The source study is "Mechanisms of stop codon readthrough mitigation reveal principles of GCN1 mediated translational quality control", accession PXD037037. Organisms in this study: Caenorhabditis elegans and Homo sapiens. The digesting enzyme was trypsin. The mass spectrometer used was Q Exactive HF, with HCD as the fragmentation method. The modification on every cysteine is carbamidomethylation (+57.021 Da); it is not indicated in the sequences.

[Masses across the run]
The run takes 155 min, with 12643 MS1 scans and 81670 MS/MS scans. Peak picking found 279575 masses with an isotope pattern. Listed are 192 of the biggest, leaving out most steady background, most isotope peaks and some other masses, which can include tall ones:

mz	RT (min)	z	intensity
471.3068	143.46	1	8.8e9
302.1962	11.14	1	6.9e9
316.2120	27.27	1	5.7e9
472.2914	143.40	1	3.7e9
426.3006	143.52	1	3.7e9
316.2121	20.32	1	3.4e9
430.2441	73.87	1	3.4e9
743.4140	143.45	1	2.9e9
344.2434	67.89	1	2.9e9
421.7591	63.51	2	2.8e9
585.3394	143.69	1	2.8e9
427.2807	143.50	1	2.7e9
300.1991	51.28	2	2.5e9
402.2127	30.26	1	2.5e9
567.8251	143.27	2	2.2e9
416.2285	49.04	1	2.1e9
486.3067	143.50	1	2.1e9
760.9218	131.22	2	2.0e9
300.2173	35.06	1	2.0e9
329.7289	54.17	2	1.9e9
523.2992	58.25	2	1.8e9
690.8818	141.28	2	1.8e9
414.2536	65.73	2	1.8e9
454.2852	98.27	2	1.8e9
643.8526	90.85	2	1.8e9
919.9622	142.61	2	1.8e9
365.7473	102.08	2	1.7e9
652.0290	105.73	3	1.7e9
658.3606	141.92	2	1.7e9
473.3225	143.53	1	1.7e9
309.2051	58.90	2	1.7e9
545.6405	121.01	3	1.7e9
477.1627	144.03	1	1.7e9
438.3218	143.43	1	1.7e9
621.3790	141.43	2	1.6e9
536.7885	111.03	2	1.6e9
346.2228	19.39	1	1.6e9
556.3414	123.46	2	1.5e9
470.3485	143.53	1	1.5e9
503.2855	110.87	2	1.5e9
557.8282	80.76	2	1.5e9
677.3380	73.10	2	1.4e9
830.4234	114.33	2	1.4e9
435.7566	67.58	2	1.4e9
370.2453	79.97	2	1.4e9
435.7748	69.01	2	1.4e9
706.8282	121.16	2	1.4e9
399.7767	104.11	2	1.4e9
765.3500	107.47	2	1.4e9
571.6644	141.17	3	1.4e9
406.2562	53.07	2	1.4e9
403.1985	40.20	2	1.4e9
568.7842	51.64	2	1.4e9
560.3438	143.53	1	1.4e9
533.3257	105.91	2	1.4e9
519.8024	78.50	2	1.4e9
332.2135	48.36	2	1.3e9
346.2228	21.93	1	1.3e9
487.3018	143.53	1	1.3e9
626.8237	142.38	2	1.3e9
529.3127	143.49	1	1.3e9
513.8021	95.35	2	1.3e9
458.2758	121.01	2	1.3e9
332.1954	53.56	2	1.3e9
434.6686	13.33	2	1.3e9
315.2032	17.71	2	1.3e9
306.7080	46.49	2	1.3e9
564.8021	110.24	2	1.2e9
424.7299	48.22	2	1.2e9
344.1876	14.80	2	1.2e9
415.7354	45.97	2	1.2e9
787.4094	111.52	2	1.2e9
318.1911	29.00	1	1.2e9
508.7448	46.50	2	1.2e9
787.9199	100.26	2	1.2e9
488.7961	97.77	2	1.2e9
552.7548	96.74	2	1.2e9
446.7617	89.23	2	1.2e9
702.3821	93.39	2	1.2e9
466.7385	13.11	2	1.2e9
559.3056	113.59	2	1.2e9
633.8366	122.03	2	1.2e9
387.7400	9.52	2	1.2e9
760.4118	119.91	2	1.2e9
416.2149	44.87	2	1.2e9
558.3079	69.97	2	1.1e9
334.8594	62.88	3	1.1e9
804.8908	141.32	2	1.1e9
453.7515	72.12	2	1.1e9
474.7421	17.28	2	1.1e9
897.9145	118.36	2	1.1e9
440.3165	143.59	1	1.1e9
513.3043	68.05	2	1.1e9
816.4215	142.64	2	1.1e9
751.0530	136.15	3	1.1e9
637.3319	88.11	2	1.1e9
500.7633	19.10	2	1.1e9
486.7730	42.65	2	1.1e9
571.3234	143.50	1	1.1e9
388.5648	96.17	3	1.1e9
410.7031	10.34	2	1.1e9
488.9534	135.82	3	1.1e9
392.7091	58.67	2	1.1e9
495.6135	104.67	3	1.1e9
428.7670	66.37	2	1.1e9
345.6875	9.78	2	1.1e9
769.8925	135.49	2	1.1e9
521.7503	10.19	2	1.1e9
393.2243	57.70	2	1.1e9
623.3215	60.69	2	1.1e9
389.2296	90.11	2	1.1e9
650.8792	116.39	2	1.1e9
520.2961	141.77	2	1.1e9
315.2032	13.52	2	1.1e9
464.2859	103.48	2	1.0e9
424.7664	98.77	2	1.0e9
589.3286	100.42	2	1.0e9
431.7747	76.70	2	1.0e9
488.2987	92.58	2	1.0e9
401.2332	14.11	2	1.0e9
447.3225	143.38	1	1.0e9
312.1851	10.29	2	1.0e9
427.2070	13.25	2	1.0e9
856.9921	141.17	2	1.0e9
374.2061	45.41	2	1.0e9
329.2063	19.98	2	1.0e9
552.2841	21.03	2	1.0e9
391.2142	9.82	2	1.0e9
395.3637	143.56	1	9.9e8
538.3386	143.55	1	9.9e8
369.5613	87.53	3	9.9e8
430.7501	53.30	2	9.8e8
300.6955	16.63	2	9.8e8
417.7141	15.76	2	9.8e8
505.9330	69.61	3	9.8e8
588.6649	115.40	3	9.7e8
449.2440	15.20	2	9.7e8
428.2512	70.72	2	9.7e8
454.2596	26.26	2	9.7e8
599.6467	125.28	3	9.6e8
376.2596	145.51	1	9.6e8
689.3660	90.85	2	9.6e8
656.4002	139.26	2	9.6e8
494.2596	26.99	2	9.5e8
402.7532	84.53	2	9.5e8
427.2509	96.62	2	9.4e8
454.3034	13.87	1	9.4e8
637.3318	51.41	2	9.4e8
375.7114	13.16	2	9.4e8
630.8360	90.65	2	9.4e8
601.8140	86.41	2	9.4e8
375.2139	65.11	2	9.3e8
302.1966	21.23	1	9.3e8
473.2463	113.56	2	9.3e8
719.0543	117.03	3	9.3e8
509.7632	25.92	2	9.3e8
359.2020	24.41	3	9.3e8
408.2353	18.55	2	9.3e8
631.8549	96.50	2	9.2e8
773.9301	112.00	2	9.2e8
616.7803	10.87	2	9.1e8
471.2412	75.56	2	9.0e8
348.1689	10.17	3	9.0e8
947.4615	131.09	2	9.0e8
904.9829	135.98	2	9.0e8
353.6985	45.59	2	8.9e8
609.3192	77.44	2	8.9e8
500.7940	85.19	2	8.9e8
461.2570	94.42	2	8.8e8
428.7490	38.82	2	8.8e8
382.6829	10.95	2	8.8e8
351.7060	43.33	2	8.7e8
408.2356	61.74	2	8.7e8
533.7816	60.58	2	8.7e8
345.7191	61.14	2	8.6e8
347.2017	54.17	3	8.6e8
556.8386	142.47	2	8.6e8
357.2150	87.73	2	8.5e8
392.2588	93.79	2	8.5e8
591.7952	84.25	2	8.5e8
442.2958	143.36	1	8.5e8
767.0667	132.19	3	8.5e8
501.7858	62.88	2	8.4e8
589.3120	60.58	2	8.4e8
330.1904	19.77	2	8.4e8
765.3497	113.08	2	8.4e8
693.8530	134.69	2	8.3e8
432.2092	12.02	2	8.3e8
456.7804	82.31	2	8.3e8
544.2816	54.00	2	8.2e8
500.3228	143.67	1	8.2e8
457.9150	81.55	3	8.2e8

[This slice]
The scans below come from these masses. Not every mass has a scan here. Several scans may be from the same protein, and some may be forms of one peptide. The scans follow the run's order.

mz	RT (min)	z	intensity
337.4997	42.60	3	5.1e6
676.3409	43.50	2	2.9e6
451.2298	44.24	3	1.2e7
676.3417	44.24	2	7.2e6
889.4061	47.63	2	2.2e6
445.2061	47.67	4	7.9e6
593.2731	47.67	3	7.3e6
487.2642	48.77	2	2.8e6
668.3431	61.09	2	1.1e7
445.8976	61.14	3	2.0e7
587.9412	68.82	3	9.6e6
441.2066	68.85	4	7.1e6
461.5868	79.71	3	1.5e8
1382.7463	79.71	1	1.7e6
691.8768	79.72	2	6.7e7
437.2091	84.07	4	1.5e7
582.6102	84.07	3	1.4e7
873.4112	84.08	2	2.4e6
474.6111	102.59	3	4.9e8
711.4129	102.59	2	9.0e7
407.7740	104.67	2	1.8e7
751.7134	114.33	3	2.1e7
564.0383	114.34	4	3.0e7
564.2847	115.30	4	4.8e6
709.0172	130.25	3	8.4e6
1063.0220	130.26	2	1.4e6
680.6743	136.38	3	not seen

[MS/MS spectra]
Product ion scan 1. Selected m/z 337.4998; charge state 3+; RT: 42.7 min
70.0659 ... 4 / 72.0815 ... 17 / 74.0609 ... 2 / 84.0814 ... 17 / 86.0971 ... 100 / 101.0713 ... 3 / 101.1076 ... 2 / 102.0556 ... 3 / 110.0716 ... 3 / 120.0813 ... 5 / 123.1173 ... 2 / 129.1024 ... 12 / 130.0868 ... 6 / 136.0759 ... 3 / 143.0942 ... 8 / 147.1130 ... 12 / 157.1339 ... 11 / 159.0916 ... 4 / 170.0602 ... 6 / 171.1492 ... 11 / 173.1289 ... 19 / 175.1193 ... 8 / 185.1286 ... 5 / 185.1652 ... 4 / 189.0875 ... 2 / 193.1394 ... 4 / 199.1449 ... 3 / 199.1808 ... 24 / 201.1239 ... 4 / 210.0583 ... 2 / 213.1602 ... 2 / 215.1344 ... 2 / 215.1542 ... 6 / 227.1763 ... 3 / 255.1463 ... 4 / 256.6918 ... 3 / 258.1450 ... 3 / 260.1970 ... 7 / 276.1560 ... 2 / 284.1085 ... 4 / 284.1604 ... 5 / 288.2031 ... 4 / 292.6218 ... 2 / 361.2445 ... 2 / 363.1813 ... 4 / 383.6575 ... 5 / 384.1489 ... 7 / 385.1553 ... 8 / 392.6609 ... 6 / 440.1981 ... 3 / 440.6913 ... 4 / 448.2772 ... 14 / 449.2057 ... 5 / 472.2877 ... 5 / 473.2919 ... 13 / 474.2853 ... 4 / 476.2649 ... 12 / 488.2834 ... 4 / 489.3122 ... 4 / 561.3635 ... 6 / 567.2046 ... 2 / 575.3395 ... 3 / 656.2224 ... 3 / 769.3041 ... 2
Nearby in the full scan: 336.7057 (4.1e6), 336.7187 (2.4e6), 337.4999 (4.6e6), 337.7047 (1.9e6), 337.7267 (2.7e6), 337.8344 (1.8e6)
Potential peptides:
* LIAEDVQGK, carrying a calcium ion in place of two protons (+37.947 Da) at an undetermined site | toss-up
From: Small ribosomal subunit protein eS1 (rps-3A, P48154), if the peptide is right
Identified fragments:
m/z 72.0815: immonium V
m/z 74.0609: y1++
m/z 84.0814: immonium K-NH3
m/z 86.0971: immonium L/I
m/z 101.0713: immonium Q
m/z 101.1076: immonium K
m/z 102.0556: immonium E
m/z 129.1024: y1-H2O
m/z 130.0868: y1-NH3
m/z 147.1130: y1
m/z 157.1339: internal IA-CO
m/z 185.1286: internal IA
m/z 199.1808: a2
m/z 227.1763: b2
m/z 284.1085: y5-NH3++
m/z 292.6218: y5++
m/z 383.6575: y7-H2O++
m/z 384.1489: y7-NH3++
m/z 392.6609: y7++
m/z 440.1981: y8-H2O++
m/z 440.6913: y8-NH3++
m/z 449.2057: y8++
m/z 567.2046: y5-NH3

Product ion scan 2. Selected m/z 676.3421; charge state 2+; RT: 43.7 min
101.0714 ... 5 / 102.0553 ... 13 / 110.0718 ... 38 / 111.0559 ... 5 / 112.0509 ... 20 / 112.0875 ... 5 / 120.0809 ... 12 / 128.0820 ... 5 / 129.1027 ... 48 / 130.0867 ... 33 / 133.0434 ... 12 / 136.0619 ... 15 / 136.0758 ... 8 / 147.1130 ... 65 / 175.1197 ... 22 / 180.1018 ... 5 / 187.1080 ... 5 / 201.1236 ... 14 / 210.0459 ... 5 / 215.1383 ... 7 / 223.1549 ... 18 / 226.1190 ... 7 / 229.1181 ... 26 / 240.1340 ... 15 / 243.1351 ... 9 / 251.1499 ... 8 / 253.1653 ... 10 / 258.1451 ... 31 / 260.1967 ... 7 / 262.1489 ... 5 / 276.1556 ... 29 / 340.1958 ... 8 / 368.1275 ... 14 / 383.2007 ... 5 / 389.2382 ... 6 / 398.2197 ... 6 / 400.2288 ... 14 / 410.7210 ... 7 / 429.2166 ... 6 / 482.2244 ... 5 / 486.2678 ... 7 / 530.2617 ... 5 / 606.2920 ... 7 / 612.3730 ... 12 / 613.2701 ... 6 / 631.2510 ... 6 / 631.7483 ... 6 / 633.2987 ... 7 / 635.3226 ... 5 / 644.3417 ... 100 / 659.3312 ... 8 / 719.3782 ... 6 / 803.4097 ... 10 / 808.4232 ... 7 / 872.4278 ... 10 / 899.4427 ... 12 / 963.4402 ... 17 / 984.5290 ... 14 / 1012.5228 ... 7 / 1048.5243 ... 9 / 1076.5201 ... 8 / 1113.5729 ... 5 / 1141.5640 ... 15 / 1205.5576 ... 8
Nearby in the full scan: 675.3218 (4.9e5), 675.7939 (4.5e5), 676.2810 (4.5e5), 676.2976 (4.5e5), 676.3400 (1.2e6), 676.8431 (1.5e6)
Potential peptides:
* IRSEM(+15.99)IGCIEK | near certain
From: Small ribosomal subunit protein eS1 (rps-3A, P48154)
Identified fragments:
m/z 102.0553: immonium E
m/z 112.0875: immonium R-NH3
m/z 129.1027: y1-H2O
m/z 130.0867: y1-NH3
m/z 133.0434: immonium C(cam)
m/z 147.1130: y1
m/z 253.1653: b2-NH3
m/z 258.1451: y2-H2O
m/z 276.1556: y2
m/z 340.1958: b3-NH3
m/z 389.2382: y3
m/z 482.2244: b8++
m/z 486.2678: b4
m/z 606.2920: y5
m/z 633.2987: b5
m/z 644.3417: precursor-CH4SO++
m/z 719.3782: y6
m/z 803.4097: b7
m/z 899.4427: b8-CH4SO
m/z 963.4402: b8
m/z 1012.5228: b9-CH4SO
m/z 1048.5243: a9
m/z 1076.5201: b9
m/z 1141.5640: b10-CH4SO
m/z 1205.5576: b10

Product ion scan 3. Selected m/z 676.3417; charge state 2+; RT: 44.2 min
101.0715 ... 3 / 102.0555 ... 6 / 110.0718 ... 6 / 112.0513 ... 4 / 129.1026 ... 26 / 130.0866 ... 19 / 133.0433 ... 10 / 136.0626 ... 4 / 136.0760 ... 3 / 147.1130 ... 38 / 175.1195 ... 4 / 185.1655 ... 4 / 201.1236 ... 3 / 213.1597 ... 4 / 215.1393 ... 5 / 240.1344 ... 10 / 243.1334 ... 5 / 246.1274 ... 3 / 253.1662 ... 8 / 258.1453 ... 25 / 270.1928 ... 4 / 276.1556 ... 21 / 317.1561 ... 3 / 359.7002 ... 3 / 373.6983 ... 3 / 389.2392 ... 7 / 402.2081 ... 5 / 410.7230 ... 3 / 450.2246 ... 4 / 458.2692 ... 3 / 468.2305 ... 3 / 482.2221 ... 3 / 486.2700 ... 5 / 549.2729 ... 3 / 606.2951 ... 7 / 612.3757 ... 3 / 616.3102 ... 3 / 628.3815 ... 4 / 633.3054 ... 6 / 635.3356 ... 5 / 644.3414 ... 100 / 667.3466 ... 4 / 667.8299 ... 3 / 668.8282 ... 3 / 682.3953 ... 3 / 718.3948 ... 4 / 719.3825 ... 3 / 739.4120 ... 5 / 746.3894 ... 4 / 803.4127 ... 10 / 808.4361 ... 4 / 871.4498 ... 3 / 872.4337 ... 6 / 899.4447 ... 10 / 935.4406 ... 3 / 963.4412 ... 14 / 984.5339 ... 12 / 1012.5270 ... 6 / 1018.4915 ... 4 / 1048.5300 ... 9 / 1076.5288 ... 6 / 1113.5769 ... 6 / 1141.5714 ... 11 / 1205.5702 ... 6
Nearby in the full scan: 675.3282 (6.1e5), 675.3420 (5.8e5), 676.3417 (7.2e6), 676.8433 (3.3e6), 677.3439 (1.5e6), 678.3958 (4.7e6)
The same precursor as scan 2. Shared peaks include scan 2's b8++, b9, b10, y1, y2, y3, y5 and y6.
Potential peptides:
* IRSEM(+15.99)IGCIEK | near certain
From: Small ribosomal subunit protein eS1 (rps-3A, P48154)
Identified fragments:
m/z 102.0555: immonium E
m/z 129.1026: y1-H2O
m/z 130.0866: y1-NH3
m/z 133.0433: immonium C(cam)
m/z 147.1130: y1
m/z 253.1662: b2-NH3
m/z 258.1453: y2-H2O
m/z 270.1928: b2
m/z 276.1556: y2
m/z 317.1561: b5++
m/z 373.6983: b6++
m/z 389.2392: y3
m/z 402.2081: b7++
m/z 482.2221: b8++
m/z 486.2700: b4
m/z 549.2729: y4
m/z 606.2951: y5
m/z 633.3054: b5
m/z 644.3414: precursor-CH4SO++
m/z 667.8299: precursor-NH3++
m/z 682.3953: b6-CH4SO
m/z 718.3948: a6
m/z 719.3825: y6
m/z 739.4120: b7-CH4SO
m/z 746.3894: b6
m/z 803.4127: b7
m/z 899.4447: b8-CH4SO
m/z 963.4412: b8
m/z 1012.5270: b9-CH4SO
m/z 1018.4915: y9-CH4SO
m/z 1048.5300: a9
m/z 1076.5288: b9
m/z 1141.5714: b10-CH4SO
m/z 1205.5702: b10

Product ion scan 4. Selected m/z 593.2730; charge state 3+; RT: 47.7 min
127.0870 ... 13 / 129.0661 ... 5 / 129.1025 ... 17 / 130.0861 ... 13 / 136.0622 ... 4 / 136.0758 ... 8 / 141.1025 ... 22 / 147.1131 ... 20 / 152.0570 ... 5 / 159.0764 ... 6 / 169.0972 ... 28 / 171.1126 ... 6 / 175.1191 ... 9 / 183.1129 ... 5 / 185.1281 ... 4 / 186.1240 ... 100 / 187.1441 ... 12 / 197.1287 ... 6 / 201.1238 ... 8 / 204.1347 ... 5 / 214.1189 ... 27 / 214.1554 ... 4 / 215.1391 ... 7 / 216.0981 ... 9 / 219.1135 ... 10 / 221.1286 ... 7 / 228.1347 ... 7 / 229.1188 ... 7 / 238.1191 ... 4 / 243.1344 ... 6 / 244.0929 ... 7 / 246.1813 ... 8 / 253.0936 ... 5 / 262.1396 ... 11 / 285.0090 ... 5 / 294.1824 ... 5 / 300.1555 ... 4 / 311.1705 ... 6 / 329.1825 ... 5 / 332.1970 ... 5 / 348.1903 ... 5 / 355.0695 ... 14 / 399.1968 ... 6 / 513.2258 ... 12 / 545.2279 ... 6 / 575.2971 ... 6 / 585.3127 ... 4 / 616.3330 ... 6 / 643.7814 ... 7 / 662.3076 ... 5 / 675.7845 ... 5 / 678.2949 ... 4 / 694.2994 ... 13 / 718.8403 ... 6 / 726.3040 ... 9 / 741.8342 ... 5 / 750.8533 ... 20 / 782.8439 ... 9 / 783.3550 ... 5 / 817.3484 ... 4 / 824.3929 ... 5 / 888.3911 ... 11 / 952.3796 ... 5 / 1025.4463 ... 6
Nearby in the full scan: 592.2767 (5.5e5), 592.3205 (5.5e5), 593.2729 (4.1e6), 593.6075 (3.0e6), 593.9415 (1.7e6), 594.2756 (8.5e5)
Potential peptides:
* NVLTNFHAM(+15.99)SM(+15.99)THDK | near certain
From: Small ribosomal subunit protein eS1 (rps-3A, P48154)
Identified fragments:
m/z 129.1025: y1-H2O
m/z 130.0861: y1-NH3
m/z 147.1131: y1
m/z 186.1240: a2
m/z 214.1189: b2
m/z 262.1396: y2
m/z 311.1705: internal LTN-H2O
m/z 329.1825: internal LTN
m/z 399.1968: y3
m/z 513.2258: y9-CH4SO++
m/z 545.2279: y9++
m/z 643.7814: y11-CH4SO++
m/z 675.7845: y11++
m/z 726.3040: y12++
m/z 750.8533: y13-CH4SO++
m/z 782.8439: y13++
m/z 817.3484: y7-CH4SO
m/z 888.3911: y8-CH4SO
m/z 952.3796: y8
m/z 1025.4463: y9-CH4SO

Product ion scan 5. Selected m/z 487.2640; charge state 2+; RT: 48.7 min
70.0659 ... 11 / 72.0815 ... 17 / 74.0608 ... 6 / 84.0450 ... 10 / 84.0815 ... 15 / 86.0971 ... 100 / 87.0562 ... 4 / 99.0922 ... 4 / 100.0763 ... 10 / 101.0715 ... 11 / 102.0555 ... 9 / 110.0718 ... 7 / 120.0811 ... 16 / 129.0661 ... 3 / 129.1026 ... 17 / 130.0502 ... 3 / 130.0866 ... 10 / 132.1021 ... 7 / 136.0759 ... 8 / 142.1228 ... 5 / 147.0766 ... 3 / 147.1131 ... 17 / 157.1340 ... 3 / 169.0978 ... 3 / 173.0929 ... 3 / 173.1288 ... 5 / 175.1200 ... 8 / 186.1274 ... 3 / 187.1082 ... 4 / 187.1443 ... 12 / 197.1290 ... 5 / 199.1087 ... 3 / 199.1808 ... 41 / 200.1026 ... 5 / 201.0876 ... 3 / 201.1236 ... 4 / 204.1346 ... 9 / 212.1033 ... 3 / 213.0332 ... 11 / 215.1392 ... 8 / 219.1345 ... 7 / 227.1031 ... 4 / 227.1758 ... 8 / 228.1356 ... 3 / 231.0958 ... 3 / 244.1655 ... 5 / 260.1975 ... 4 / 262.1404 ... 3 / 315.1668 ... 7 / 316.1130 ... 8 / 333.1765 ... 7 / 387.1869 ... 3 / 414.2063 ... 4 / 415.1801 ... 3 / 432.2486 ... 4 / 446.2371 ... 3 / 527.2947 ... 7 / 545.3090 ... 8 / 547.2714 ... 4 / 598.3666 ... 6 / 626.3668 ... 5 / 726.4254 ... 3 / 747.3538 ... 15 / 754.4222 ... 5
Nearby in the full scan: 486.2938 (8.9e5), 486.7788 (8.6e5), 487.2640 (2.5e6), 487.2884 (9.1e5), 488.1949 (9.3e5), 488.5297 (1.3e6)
Potential peptides:
* LIAEDVQ(+0.98)GK | near certain
From: Small ribosomal subunit protein eS1 (rps-3A, P48154)
Identified fragments:
m/z 72.0815: immonium V
m/z 84.0450: immonium E-H2O
m/z 84.0815: immonium K-NH3
m/z 86.0971: immonium L/I
m/z 102.0555: immonium E
m/z 129.1026: y1-H2O
m/z 130.0866: y1-NH3
m/z 147.1131: y1
m/z 173.0929: internal AE-CO
m/z 187.1082: y2-NH3
m/z 199.1808: a2
m/z 201.0876: internal AE
m/z 204.1346: y2
m/z 227.1758: b2
m/z 315.1668: y3-H2O
m/z 316.1130: internal AED
m/z 333.1765: y3
m/z 415.1801: internal AEDV
m/z 432.2486: y4
m/z 547.2714: y5
m/z 747.3538: y7

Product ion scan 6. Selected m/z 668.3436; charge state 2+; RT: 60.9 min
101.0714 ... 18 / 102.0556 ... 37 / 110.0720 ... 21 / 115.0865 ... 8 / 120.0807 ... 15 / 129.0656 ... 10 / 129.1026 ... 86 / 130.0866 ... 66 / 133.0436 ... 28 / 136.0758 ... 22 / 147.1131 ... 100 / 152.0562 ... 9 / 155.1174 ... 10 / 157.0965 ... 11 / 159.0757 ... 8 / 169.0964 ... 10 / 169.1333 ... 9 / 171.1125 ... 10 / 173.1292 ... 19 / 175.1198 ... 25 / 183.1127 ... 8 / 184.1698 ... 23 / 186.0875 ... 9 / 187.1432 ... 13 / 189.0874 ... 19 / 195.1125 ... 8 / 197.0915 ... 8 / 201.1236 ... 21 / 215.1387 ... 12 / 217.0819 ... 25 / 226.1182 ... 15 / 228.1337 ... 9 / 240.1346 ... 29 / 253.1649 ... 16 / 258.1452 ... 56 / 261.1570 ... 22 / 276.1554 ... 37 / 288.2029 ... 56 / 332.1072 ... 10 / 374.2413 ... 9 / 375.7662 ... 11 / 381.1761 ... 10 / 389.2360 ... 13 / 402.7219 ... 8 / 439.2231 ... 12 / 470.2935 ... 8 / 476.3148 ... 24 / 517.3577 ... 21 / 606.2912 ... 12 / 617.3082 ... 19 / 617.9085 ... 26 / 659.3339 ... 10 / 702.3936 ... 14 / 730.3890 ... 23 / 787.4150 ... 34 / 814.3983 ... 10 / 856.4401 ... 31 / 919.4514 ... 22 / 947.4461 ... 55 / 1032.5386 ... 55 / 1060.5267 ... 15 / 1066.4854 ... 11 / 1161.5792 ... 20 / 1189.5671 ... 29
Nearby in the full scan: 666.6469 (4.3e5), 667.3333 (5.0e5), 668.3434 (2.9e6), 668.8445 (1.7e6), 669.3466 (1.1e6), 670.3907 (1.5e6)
Against scan 3, this peptide measures about 16.00 Da lighter. Recurring here: that scan's y1, y2, y3 and y5. Moved by the same mass: scan 3's b5 to 617.3082, b6 to 730.3890, b7 to 787.4150, b8 to 947.4461, b9 to 1060.5267.
Potential peptides:
* IRSEMIGCIEK | near certain
From: Small ribosomal subunit protein eS1 (rps-3A, P48154)
Identified fragments:
m/z 102.0556: immonium E
m/z 129.1026: y1-H2O
m/z 130.0866: y1-NH3
m/z 133.0436: immonium C(cam)
m/z 147.1131: y1
m/z 253.1649: b2-NH3
m/z 258.1452: y2-H2O
m/z 276.1554: y2
m/z 389.2360: y3
m/z 606.2912: y5
m/z 617.3082: b5
m/z 659.3339: precursor-H2O++
m/z 702.3936: a6
m/z 730.3890: b6
m/z 787.4150: b7
m/z 919.4514: a8
m/z 947.4461: b8
m/z 1032.5386: a9
m/z 1060.5267: b9
m/z 1066.4854: y9
m/z 1161.5792: a10
m/z 1189.5671: b10

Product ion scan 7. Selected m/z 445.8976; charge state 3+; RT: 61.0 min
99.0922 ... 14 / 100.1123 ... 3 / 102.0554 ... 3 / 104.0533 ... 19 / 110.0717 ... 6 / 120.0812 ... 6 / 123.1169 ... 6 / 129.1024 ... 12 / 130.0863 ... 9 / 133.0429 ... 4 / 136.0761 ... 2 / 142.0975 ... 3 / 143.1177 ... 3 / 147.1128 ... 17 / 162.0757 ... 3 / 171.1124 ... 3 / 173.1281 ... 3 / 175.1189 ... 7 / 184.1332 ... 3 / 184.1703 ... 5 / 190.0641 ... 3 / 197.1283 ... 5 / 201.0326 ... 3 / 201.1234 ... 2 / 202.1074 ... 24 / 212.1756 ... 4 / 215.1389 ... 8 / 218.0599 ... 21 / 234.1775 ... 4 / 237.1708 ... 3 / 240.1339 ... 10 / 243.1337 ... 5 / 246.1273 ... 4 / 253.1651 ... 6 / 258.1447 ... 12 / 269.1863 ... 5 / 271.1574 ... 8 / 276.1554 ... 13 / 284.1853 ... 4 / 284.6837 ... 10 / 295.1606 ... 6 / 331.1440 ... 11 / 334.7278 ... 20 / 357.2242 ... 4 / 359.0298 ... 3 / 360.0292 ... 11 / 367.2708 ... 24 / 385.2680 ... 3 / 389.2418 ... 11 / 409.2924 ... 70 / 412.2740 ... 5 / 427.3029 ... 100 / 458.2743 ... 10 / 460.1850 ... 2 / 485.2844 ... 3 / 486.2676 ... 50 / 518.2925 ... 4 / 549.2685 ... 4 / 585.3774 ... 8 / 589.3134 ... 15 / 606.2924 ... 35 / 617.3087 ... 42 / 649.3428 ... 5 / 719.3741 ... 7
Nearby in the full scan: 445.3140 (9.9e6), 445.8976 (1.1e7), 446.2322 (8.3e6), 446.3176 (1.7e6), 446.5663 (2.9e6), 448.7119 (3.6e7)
Same neutral mass as scan 6, at another charge and at about the same time. The peaks in common include scan 6's b5, y1, y2, y3 and y5.
Potential peptides:
* IRSEMIGCIEK | near certain
From: Small ribosomal subunit protein eS1 (rps-3A, P48154)
Identified fragments:
m/z 102.0554: immonium E
m/z 104.0533: immonium M
m/z 129.1024: y1-H2O
m/z 130.0863: y1-NH3
m/z 133.0429: immonium C(cam)
m/z 147.1128: y1
m/z 253.1651: b2-NH3
m/z 258.1447: y2-H2O
m/z 276.1554: y2
m/z 331.1440: internal IGC
m/z 357.2242: b3
m/z 389.2418: y3
m/z 458.2743: a4
m/z 460.1850: internal GCIE
m/z 486.2676: b4
m/z 549.2685: y4
m/z 589.3134: a5
m/z 606.2924: y5
m/z 617.3087: b5
m/z 719.3741: y6

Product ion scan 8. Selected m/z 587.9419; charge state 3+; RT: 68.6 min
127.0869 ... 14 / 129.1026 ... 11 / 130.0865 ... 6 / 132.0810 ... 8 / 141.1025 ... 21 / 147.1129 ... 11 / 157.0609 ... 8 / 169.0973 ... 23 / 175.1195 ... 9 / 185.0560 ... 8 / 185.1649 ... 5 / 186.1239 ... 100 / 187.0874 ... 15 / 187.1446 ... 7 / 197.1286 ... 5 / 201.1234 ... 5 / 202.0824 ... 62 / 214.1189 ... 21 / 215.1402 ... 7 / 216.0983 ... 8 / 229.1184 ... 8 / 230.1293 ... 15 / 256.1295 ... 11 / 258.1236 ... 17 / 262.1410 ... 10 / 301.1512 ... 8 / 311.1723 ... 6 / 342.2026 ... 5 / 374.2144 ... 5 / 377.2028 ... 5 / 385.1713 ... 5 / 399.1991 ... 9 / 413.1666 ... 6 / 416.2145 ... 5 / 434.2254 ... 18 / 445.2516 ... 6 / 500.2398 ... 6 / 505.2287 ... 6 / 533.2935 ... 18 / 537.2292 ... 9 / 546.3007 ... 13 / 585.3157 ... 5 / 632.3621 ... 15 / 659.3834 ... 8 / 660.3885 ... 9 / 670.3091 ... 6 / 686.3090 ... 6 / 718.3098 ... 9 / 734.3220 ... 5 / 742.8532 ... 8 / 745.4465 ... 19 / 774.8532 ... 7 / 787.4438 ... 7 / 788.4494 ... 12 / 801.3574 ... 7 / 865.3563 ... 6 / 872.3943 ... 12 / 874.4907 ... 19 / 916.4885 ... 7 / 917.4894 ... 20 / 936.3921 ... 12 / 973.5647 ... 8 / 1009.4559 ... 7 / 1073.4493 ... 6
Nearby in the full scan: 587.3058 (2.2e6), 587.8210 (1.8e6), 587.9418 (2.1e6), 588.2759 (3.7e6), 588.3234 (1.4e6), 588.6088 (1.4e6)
Against scan 4, this peptide measures about 15.99 Da lighter. The peaks in common include scan 4's b2, y1, y2 and y3. Moved by the same mass, divided by the ion's charge: scan 4's y8 to 936.3921, y9++ to 537.2292, y12++ to 718.3098, y13++ to 774.8532.
Potential peptides:
* NVLTNFHAMSM(+15.99)THDK | very likely
From: Small ribosomal subunit protein eS1 (rps-3A, P48154)
Identified fragments:
m/z 129.1026: y1-H2O
m/z 130.0865: y1-NH3
m/z 147.1129: y1
m/z 186.1239: a2
m/z 214.1189: b2
m/z 262.1410: y2
m/z 399.1991: y3
m/z 505.2287: y9-CH4SO++
m/z 537.2292: y9++
m/z 686.3090: y12-CH4SO++
m/z 718.3098: y12++
m/z 742.8532: y13-CH4SO++
m/z 774.8532: y13++
m/z 801.3574: y7-CH4SO
m/z 865.3563: y7
m/z 872.3943: y8-CH4SO
m/z 936.3921: y8
m/z 1009.4559: y9-CH4SO
m/z 1073.4493: y9

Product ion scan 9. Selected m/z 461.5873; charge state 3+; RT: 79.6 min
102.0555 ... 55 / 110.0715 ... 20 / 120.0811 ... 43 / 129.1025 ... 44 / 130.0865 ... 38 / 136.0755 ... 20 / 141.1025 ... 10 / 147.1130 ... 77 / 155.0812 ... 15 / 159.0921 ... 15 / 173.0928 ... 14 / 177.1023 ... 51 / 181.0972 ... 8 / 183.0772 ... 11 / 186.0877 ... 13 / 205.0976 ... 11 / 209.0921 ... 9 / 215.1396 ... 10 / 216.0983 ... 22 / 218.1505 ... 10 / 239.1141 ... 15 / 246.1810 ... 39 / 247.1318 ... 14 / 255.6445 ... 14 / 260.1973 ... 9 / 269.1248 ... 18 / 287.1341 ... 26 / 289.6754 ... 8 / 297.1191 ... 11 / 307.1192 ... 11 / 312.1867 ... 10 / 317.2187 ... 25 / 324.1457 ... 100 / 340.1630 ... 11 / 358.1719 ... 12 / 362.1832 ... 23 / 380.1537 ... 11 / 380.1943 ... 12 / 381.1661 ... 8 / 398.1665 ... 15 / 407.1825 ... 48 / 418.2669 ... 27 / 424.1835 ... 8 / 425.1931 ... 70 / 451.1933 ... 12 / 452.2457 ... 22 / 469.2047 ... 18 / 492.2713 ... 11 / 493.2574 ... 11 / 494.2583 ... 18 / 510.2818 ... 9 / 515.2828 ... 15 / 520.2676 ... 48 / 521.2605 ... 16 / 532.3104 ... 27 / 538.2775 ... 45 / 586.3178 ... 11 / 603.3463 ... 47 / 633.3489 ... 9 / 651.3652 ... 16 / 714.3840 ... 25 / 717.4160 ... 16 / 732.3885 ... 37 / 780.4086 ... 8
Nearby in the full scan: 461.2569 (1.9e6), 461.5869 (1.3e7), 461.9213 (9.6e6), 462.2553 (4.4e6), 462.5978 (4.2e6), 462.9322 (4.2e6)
Potential peptides:
* WHTLIEANTAVK | near certain
From: Small ribosomal subunit protein eS1 (rps-3A, P48154)
Identified fragments:
m/z 102.0555: immonium E
m/z 110.0715: immonium H
m/z 129.1025: y1-H2O
m/z 130.0865: y1-NH3
m/z 147.1130: y1
m/z 155.0812: internal TA-H2O
m/z 159.0921: immonium W
m/z 173.0928: internal TA
m/z 186.0877: internal AN
m/z 215.1396: internal TL
m/z 216.0983: internal NT
m/z 239.1141: internal HT
m/z 246.1810: y2
m/z 269.1248: internal ANT-H2O
m/z 287.1341: internal ANT
m/z 317.2187: y3
m/z 324.1457: b2
m/z 358.1719: internal ANTA
m/z 407.1825: b3-H2O
m/z 418.2669: y4
m/z 425.1931: b3
m/z 510.2818: a4
m/z 515.2828: y5-NH3
m/z 520.2676: b4-H2O
m/z 532.3104: y5
m/z 538.2775: b4
m/z 586.3178: y6-NH3
m/z 603.3463: y6
m/z 633.3489: b5-H2O
m/z 651.3652: b5
m/z 714.3840: y7-H2O
m/z 732.3885: y7
m/z 780.4086: b6

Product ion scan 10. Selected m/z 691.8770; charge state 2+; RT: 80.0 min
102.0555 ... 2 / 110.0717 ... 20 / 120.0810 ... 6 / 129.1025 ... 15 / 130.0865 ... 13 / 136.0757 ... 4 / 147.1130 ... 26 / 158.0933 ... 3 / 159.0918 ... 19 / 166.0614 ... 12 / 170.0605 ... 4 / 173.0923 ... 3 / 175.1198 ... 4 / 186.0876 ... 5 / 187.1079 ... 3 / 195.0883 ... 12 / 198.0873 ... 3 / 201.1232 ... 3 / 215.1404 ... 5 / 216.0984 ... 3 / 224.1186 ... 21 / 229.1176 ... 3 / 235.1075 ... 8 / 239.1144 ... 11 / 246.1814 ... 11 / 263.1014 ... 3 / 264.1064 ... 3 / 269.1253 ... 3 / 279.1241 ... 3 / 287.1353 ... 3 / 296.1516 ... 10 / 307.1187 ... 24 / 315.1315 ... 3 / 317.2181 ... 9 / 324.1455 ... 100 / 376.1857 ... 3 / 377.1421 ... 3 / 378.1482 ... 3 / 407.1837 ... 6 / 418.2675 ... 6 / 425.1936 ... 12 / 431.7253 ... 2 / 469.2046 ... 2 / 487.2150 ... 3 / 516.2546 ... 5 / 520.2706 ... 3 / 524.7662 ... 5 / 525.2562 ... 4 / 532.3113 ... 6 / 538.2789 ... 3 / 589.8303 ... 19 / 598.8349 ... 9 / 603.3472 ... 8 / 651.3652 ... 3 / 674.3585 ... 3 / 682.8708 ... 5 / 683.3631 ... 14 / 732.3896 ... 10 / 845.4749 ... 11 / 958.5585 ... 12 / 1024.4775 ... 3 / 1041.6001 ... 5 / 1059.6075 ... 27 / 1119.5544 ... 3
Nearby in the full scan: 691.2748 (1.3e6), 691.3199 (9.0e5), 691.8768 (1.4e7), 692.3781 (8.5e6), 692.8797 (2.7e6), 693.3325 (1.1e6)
Same neutral mass as scan 9, at another charge and at about the same time. Recurring here: that scan's b5, y1, y2, y3, y4, y5, y6 and y7.
Potential peptides:
* WHTLIEANTAVK | near certain
From: Small ribosomal subunit protein eS1 (rps-3A, P48154)
Identified fragments:
m/z 102.0555: immonium E
m/z 110.0717: immonium H
m/z 129.1025: y1-H2O
m/z 130.0865: y1-NH3
m/z 147.1130: y1
m/z 158.0933: internal AN-CO
m/z 159.0918: immonium W
m/z 173.0923: internal TA
m/z 186.0876: internal AN
m/z 198.0873: internal NT-H2O
m/z 215.1404: internal TL
m/z 216.0984: internal NT
m/z 239.1144: internal HT
m/z 246.1814: y2
m/z 269.1253: internal ANT-H2O
m/z 287.1353: internal ANT
m/z 296.1516: a2
m/z 315.1315: internal EAN
m/z 317.2181: y3
m/z 324.1455: b2
m/z 407.1837: b3-H2O
m/z 418.2675: y4
m/z 425.1936: b3
m/z 520.2706: b4-H2O
m/z 524.7662: b9-H2O++
m/z 525.2562: b9-NH3++
m/z 532.3113: y5
m/z 538.2789: b4
m/z 589.8303: y11-H2O++
m/z 598.8349: y11++
m/z 603.3472: y6
m/z 651.3652: b5
m/z 682.8708: precursor-H2O++
m/z 683.3631: precursor-NH3++
m/z 732.3896: y7
m/z 845.4749: y8
m/z 958.5585: y9
m/z 1041.6001: y10-H2O
m/z 1059.6075: y10
m/z 1119.5544: b10-H2O

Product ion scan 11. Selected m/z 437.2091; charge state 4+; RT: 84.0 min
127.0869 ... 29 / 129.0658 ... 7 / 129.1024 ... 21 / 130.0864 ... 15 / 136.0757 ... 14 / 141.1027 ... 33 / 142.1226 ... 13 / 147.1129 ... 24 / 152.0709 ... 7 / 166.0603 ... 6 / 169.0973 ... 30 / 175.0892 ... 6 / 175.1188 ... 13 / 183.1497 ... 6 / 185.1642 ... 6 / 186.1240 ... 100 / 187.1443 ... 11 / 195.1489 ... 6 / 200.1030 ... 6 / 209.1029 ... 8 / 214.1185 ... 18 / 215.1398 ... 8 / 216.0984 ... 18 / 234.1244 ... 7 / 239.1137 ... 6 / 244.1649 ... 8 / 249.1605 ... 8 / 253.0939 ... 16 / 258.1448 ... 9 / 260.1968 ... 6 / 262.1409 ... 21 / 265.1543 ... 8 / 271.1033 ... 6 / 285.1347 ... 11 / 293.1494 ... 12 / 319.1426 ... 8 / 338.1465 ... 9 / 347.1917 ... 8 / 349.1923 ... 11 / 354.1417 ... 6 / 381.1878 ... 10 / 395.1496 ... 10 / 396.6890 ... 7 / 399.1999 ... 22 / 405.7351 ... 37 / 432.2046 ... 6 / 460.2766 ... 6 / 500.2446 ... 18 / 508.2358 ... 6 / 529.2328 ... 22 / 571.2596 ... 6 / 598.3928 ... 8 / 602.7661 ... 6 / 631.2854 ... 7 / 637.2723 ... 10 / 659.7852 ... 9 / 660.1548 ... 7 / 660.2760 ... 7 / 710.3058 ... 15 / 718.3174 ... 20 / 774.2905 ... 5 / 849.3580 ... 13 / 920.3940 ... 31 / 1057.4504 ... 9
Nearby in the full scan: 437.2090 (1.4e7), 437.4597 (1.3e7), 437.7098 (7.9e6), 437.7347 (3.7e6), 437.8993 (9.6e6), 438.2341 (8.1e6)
Compared with scan 8, the neutral mass is about 16.00 Da lighter. The peaks in common include scan 8's b2, y1, y2 and y3. Moved by the same mass, divided by the ion's charge: that scan's y7 to 849.3580, y8 to 920.3940, y9 to 1057.4504, y9++ to 529.2328, y12++ to 710.3058.
Potential peptides:
* NVLTNFHAMSMTHDK | near certain
From: Small ribosomal subunit protein eS1 (rps-3A, P48154)
Identified fragments:
m/z 129.1024: y1-H2O
m/z 130.0864: y1-NH3
m/z 147.1129: y1
m/z 186.1240: a2
m/z 187.1443: internal LT-CO
m/z 200.1030: y3++
m/z 209.1029: internal HA
m/z 214.1185: b2
m/z 215.1398: internal LT
m/z 216.0984: internal TN
m/z 239.1137: internal TH
m/z 253.0939: internal HD
m/z 262.1409: y2
m/z 285.1347: internal FH
m/z 354.1417: internal THD
m/z 381.1878: y3-H2O
m/z 399.1999: y3
m/z 500.2446: y4
m/z 529.2328: y9++
m/z 602.7661: y10++
m/z 631.2854: y5
m/z 659.7852: y11++
m/z 710.3058: y12++
m/z 718.3174: y6
m/z 849.3580: y7
m/z 920.3940: y8
m/z 1057.4504: y9

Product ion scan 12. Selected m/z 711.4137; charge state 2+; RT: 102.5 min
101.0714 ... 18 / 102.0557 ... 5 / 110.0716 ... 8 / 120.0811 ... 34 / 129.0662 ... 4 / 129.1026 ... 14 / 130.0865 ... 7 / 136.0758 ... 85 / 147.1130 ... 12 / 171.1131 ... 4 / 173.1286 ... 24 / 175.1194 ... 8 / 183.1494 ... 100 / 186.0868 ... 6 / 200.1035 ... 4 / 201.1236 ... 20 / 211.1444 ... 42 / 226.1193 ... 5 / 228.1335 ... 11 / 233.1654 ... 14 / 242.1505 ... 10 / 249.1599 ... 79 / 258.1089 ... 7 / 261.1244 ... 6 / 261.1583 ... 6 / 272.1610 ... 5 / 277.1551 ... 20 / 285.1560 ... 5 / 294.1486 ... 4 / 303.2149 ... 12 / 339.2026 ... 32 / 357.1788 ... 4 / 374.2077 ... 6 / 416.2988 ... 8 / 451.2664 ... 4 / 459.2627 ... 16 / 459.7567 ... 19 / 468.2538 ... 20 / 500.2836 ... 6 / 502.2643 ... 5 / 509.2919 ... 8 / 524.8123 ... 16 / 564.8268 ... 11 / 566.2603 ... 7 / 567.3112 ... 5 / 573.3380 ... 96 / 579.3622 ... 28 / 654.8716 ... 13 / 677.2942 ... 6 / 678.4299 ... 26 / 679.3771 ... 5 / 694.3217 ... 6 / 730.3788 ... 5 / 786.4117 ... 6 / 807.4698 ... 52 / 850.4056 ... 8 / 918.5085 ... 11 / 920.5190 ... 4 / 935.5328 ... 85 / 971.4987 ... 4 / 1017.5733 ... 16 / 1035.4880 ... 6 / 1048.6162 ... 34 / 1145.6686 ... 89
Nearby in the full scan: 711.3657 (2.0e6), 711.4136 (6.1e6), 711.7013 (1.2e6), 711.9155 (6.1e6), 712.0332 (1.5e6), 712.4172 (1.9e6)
Potential peptides:
* LYPLQEVYIRK | near certain
From: Small ribosomal subunit protein eS1 (rps-3A, P48154)
Identified fragments:
m/z 101.0714: immonium Q
m/z 102.0557: immonium E
m/z 129.1026: y1-H2O
m/z 130.0865: y1-NH3
m/z 136.0758: immonium Y
m/z 147.1130: y1
m/z 183.1494: internal PL-CO
m/z 211.1444: internal PL
m/z 242.1505: internal LQ
m/z 249.1599: a2
m/z 258.1089: internal QE
m/z 261.1244: internal YP
m/z 277.1551: b2
m/z 303.2149: y2
m/z 339.2026: internal PLQ
m/z 357.1788: internal QEV
m/z 374.2077: b3
m/z 416.2988: y3
m/z 459.2627: y7-H2O++
m/z 459.7567: y7-NH3++
m/z 502.2643: internal YPLQ
m/z 524.8123: y8++
m/z 564.8268: y9-NH3++
m/z 567.3112: internal PLQEV
m/z 573.3380: y9++
m/z 579.3622: y4
m/z 654.8716: y10++
m/z 678.4299: y5
m/z 730.3788: internal PLQEVY
m/z 807.4698: y6
m/z 918.5085: y7-NH3
m/z 935.5328: y7
m/z 1048.6162: y8
m/z 1145.6686: y9

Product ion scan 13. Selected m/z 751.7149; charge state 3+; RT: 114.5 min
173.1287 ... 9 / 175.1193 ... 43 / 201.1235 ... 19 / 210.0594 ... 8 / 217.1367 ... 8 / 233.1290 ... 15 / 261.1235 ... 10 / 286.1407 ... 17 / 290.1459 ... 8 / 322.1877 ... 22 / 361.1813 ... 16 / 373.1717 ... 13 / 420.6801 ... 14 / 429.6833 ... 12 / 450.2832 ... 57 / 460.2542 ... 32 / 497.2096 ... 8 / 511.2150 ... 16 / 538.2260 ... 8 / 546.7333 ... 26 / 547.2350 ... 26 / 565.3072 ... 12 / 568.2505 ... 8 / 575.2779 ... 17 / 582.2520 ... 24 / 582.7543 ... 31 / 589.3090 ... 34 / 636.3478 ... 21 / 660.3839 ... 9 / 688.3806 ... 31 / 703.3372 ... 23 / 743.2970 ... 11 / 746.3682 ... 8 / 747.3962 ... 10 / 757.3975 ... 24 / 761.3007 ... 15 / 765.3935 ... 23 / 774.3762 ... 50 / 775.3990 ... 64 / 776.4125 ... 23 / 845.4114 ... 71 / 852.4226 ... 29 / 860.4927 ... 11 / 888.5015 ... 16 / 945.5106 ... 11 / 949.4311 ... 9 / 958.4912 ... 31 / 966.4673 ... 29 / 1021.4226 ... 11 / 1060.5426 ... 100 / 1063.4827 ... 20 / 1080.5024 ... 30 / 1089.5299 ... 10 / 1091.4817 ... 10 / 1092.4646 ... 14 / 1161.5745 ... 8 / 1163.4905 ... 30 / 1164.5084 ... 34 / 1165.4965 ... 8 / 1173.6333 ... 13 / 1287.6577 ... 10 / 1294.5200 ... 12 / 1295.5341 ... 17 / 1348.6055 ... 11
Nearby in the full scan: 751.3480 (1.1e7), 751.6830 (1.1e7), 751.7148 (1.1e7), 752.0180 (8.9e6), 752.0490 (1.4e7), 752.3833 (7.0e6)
Potential peptides:
* GRVFEVSLGDLNNSEADFRK | near certain
From: Small ribosomal subunit protein eS1 (rps-3A, P48154)
Identified fragments:
m/z 173.1287: internal SL-CO
m/z 201.1235: internal SL
m/z 286.1407: internal LGD
m/z 373.1717: internal SLGD
m/z 450.2832: y3
m/z 565.3072: y4
m/z 589.3090: b5
m/z 636.3478: y5
m/z 660.3839: a6
m/z 688.3806: b6
m/z 757.3975: b7-H2O
m/z 765.3935: y6
m/z 774.3762: y14-H2O++
m/z 775.3990: b7
m/z 852.4226: y7
m/z 888.5015: b8
m/z 945.5106: b9
m/z 949.4311: y8-NH3
m/z 966.4673: y8
m/z 1060.5426: b10
m/z 1063.4827: y9-NH3
m/z 1080.5024: y9
m/z 1089.5299: y19-H2O++
m/z 1173.6333: b11
m/z 1287.6577: b12
m/z 1348.6055: y12-NH3
Apparently also in the isolation window: ADRDESSPYAAMLAAQDVADR [z=3] - y1 175.1193, y2 290.1459, y3 361.1813, y4 460.2542, y5 575.2779, y6 703.3372, y8 845.4114, y9 958.4912, b9 1021.4226, b10 1092.4646

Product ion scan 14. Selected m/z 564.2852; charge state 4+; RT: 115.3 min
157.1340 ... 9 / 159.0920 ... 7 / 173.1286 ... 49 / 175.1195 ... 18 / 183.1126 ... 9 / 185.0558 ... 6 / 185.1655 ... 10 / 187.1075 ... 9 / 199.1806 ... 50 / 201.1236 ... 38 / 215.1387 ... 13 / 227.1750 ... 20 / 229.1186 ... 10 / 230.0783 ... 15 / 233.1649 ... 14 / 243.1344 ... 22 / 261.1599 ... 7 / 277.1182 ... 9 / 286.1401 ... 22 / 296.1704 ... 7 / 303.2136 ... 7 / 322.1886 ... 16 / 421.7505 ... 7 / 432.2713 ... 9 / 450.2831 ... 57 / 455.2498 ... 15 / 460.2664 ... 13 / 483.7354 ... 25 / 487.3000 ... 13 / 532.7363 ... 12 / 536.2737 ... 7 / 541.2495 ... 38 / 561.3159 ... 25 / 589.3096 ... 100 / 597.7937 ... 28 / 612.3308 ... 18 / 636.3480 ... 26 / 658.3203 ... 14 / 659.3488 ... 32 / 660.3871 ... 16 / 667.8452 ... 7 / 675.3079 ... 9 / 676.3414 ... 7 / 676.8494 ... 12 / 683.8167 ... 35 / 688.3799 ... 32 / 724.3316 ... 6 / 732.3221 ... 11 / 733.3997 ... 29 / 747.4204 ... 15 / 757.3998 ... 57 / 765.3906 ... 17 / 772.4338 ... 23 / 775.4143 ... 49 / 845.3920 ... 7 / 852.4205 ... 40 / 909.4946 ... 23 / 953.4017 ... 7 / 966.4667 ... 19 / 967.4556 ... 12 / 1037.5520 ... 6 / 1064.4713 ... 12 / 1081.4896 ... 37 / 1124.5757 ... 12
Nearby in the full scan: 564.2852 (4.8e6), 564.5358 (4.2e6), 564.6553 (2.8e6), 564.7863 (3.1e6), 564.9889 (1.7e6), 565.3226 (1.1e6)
Against scan 13, this peptide measures about 0.99 Da heavier. Recurring here: that scan's b5, b6, b7, y3, y5, y6, y7 and y8. Moved by the same mass: scan 13's y9 to 1081.4896.
Potential peptides:
* GRVFEVSLGDLN(+0.98)NSEADFRK | very likely
From: Small ribosomal subunit protein eS1 (rps-3A, P48154)
Identified fragments:
m/z 173.1286: internal SL-CO
m/z 183.1126: internal SL-H2O
m/z 187.1075: internal VS
m/z 201.1236: internal SL
m/z 229.1186: internal EV
m/z 230.0783: internal N(+0.98)N
m/z 277.1182: internal FE
m/z 286.1401: internal LGD
m/z 296.1704: b3-NH3
m/z 303.2136: y2
m/z 432.2713: y3-H2O
m/z 450.2831: y3
m/z 460.2664: b4
m/z 483.7354: y8++
m/z 532.7363: y9-NH3++
m/z 541.2495: y9++
m/z 561.3159: a5
m/z 589.3096: b5
m/z 597.7937: y10++
m/z 636.3480: y5
m/z 660.3871: a6
m/z 675.3079: y12-NH3++
m/z 683.8167: y12++
m/z 688.3799: b6
m/z 747.4204: a7
m/z 757.3998: b7-H2O
m/z 765.3906: y6
m/z 775.4143: b7
m/z 852.4205: y7
m/z 966.4667: y8
m/z 967.4556: b18-H2O++
m/z 1064.4713: y9-NH3
m/z 1081.4896: y9

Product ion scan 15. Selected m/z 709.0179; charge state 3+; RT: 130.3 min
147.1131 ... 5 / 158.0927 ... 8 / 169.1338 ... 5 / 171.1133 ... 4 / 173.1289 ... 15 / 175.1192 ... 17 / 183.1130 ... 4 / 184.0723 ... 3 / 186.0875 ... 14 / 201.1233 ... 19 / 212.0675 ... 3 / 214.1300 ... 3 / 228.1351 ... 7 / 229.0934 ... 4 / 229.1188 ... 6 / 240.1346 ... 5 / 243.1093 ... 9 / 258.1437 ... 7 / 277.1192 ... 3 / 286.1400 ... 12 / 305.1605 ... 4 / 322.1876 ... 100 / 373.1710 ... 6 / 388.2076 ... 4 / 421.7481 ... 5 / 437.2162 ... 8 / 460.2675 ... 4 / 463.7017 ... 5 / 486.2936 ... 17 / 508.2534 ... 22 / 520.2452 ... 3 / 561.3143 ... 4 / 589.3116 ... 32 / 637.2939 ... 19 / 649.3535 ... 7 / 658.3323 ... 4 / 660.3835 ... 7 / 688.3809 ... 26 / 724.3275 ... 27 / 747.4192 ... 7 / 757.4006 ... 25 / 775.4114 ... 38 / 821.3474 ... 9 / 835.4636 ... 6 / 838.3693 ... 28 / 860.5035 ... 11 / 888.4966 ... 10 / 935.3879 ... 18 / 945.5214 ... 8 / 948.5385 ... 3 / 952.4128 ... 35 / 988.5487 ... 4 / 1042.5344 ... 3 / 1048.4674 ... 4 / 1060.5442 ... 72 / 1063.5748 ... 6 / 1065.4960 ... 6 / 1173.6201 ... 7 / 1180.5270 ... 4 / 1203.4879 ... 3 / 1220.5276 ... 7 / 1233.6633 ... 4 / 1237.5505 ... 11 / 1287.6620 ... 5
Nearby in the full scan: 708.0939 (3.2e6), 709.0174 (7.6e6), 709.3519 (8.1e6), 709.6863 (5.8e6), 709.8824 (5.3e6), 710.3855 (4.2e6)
Compared with scan 13, this peptide measures about 128.09 Da lighter. Shared peaks include that scan's b5, b6, b7, b8, b9, b10, b11 and b12. Shifted by that mass: scan 13's y3 to 322.1876 (y2 here), y4 to 437.2162 (y3 here), y5 to 508.2534 (y4 here), y6 to 637.2939 (y5 here), y7 to 724.3275 (y6 here).
Potential peptides:
* GRVFEVSLGDLNNSEADFR | near certain
From: Small ribosomal subunit protein eS1 (rps-3A, P48154)
Identified fragments:
m/z 158.0927: y1-NH3
m/z 171.1133: internal LG
m/z 173.1289: internal SL-CO
m/z 175.1192: y1
m/z 183.1130: internal SL-H2O
m/z 201.1233: internal SL
m/z 214.1300: b2
m/z 228.1351: internal LN
m/z 229.0934: internal NN
m/z 229.1188: internal EV
m/z 240.1346: internal SLG-H2O
m/z 258.1437: internal SLG
m/z 277.1192: internal FE
m/z 286.1400: internal LGD
m/z 305.1605: y2-NH3
m/z 322.1876: y2
m/z 373.1710: internal SLGD
m/z 388.2076: b7++
m/z 437.2162: y3
m/z 460.2675: b4
m/z 508.2534: y4
m/z 561.3143: a5
m/z 589.3116: b5
m/z 637.2939: y5
m/z 660.3835: a6
m/z 688.3809: b6
m/z 724.3275: y6
m/z 747.4192: a7
m/z 757.4006: b7-H2O
m/z 775.4114: b7
m/z 821.3474: y7-NH3
m/z 838.3693: y7
m/z 860.5035: a8
m/z 888.4966: b8
m/z 935.3879: y8-NH3
m/z 945.5214: b9
m/z 952.4128: y8
m/z 1042.5344: b10-H2O
m/z 1048.4674: y9-NH3
m/z 1060.5442: b10
m/z 1065.4960: y9
m/z 1173.6201: b11
m/z 1180.5270: y10
m/z 1220.5276: y11-NH3
m/z 1237.5505: y11
m/z 1287.6620: b12

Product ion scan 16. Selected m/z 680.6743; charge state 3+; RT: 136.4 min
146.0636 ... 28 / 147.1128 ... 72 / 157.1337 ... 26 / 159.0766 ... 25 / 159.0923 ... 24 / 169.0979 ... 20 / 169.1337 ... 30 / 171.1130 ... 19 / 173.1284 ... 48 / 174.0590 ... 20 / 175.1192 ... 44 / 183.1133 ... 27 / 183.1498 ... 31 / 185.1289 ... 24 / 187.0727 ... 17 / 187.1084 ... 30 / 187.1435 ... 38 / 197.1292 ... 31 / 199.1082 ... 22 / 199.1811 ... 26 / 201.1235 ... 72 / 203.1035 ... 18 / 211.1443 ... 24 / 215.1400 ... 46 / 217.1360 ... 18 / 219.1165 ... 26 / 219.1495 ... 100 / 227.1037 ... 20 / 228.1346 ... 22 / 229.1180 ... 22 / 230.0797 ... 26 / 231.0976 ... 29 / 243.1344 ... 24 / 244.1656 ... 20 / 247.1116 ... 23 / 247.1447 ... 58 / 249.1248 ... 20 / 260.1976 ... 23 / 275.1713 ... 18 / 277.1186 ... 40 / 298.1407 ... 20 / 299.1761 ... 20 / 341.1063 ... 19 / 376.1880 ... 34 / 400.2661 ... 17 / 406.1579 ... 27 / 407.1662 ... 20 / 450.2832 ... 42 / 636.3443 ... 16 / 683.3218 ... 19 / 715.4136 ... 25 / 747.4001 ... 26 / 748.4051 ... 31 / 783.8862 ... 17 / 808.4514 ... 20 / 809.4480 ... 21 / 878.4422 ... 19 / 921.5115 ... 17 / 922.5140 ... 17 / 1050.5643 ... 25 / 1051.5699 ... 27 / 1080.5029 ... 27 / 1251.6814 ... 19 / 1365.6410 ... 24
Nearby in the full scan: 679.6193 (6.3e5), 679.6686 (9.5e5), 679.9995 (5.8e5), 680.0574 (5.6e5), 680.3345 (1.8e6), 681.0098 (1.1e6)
Against scan 13, the neutral mass is about 213.12 Da lighter. Shared peaks include that scan's y3, y5 and y9. Shifted by that mass: scan 13's b5 to 376.1880 (b3 here).
Potential peptides:
* VFEVSLGDLNNSEADFRK | very likely
From: Small ribosomal subunit protein eS1 (rps-3A, P48154)
Identified fragments:
m/z 147.1128: y1
m/z 219.1495: a2
m/z 247.1447: b2
m/z 376.1880: b3
m/z 450.2832: y3
m/z 636.3443: y5
m/z 683.3218: y12++
m/z 1080.5029: y9
m/z 1365.6410: y12

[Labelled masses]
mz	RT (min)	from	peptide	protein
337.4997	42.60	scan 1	LIAEDVQGK and a calcium ion in place of two protons (+37.947 Da), position not fixed by the fragments (only a guess)	rps-3A, if the peptide is right
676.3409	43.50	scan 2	IRSEM(+15.99)IGCIEK	rps-3A
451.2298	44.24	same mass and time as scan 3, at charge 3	IRSEM(+15.99)IGCIEK	rps-3A
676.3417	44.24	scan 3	IRSEM(+15.99)IGCIEK	rps-3A
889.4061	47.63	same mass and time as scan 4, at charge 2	NVLTNFHAM(+15.99)SM(+15.99)THDK	rps-3A
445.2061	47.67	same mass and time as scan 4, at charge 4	NVLTNFHAM(+15.99)SM(+15.99)THDK	rps-3A
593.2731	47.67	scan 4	NVLTNFHAM(+15.99)SM(+15.99)THDK	rps-3A
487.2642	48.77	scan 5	LIAEDVQ(+0.98)GK	rps-3A
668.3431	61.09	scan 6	IRSEMIGCIEK	rps-3A
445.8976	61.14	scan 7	IRSEMIGCIEK	rps-3A
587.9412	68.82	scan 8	NVLTNFHAMSM(+15.99)THDK	rps-3A
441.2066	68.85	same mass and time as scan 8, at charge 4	NVLTNFHAMSM(+15.99)THDK	rps-3A
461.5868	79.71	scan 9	WHTLIEANTAVK	rps-3A
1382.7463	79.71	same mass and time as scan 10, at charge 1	WHTLIEANTAVK	rps-3A
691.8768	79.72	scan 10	WHTLIEANTAVK	rps-3A
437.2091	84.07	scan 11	NVLTNFHAMSMTHDK	rps-3A
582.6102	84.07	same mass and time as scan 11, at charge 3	NVLTNFHAMSMTHDK	rps-3A
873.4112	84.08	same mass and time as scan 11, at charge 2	NVLTNFHAMSMTHDK	rps-3A
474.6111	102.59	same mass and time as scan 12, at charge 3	LYPLQEVYIRK	rps-3A
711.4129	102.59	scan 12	LYPLQEVYIRK	rps-3A
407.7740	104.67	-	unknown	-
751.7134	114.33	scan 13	GRVFEVSLGDLNNSEADFRK	rps-3A
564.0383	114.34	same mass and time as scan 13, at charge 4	GRVFEVSLGDLNNSEADFRK	rps-3A
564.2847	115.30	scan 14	GRVFEVSLGDLN(+0.98)NSEADFRK	rps-3A
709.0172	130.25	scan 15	GRVFEVSLGDLNNSEADFR	rps-3A
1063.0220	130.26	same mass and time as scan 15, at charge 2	GRVFEVSLGDLNNSEADFR	rps-3A
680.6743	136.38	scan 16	VFEVSLGDLNNSEADFRK	rps-3A

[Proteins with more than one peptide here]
- Scans 2, 3, 4, 5, 6, 7, 8, 9, 10, 11, 12, 13, 14, 15 and 16: 8 peptides of Small ribosomal subunit protein eS1 (rps-3A, P48154). These scans cover residues 62-81, 84-107, 115-126, 162-172 and 202-212 of its 257 residues. Scan 1 may belong here too.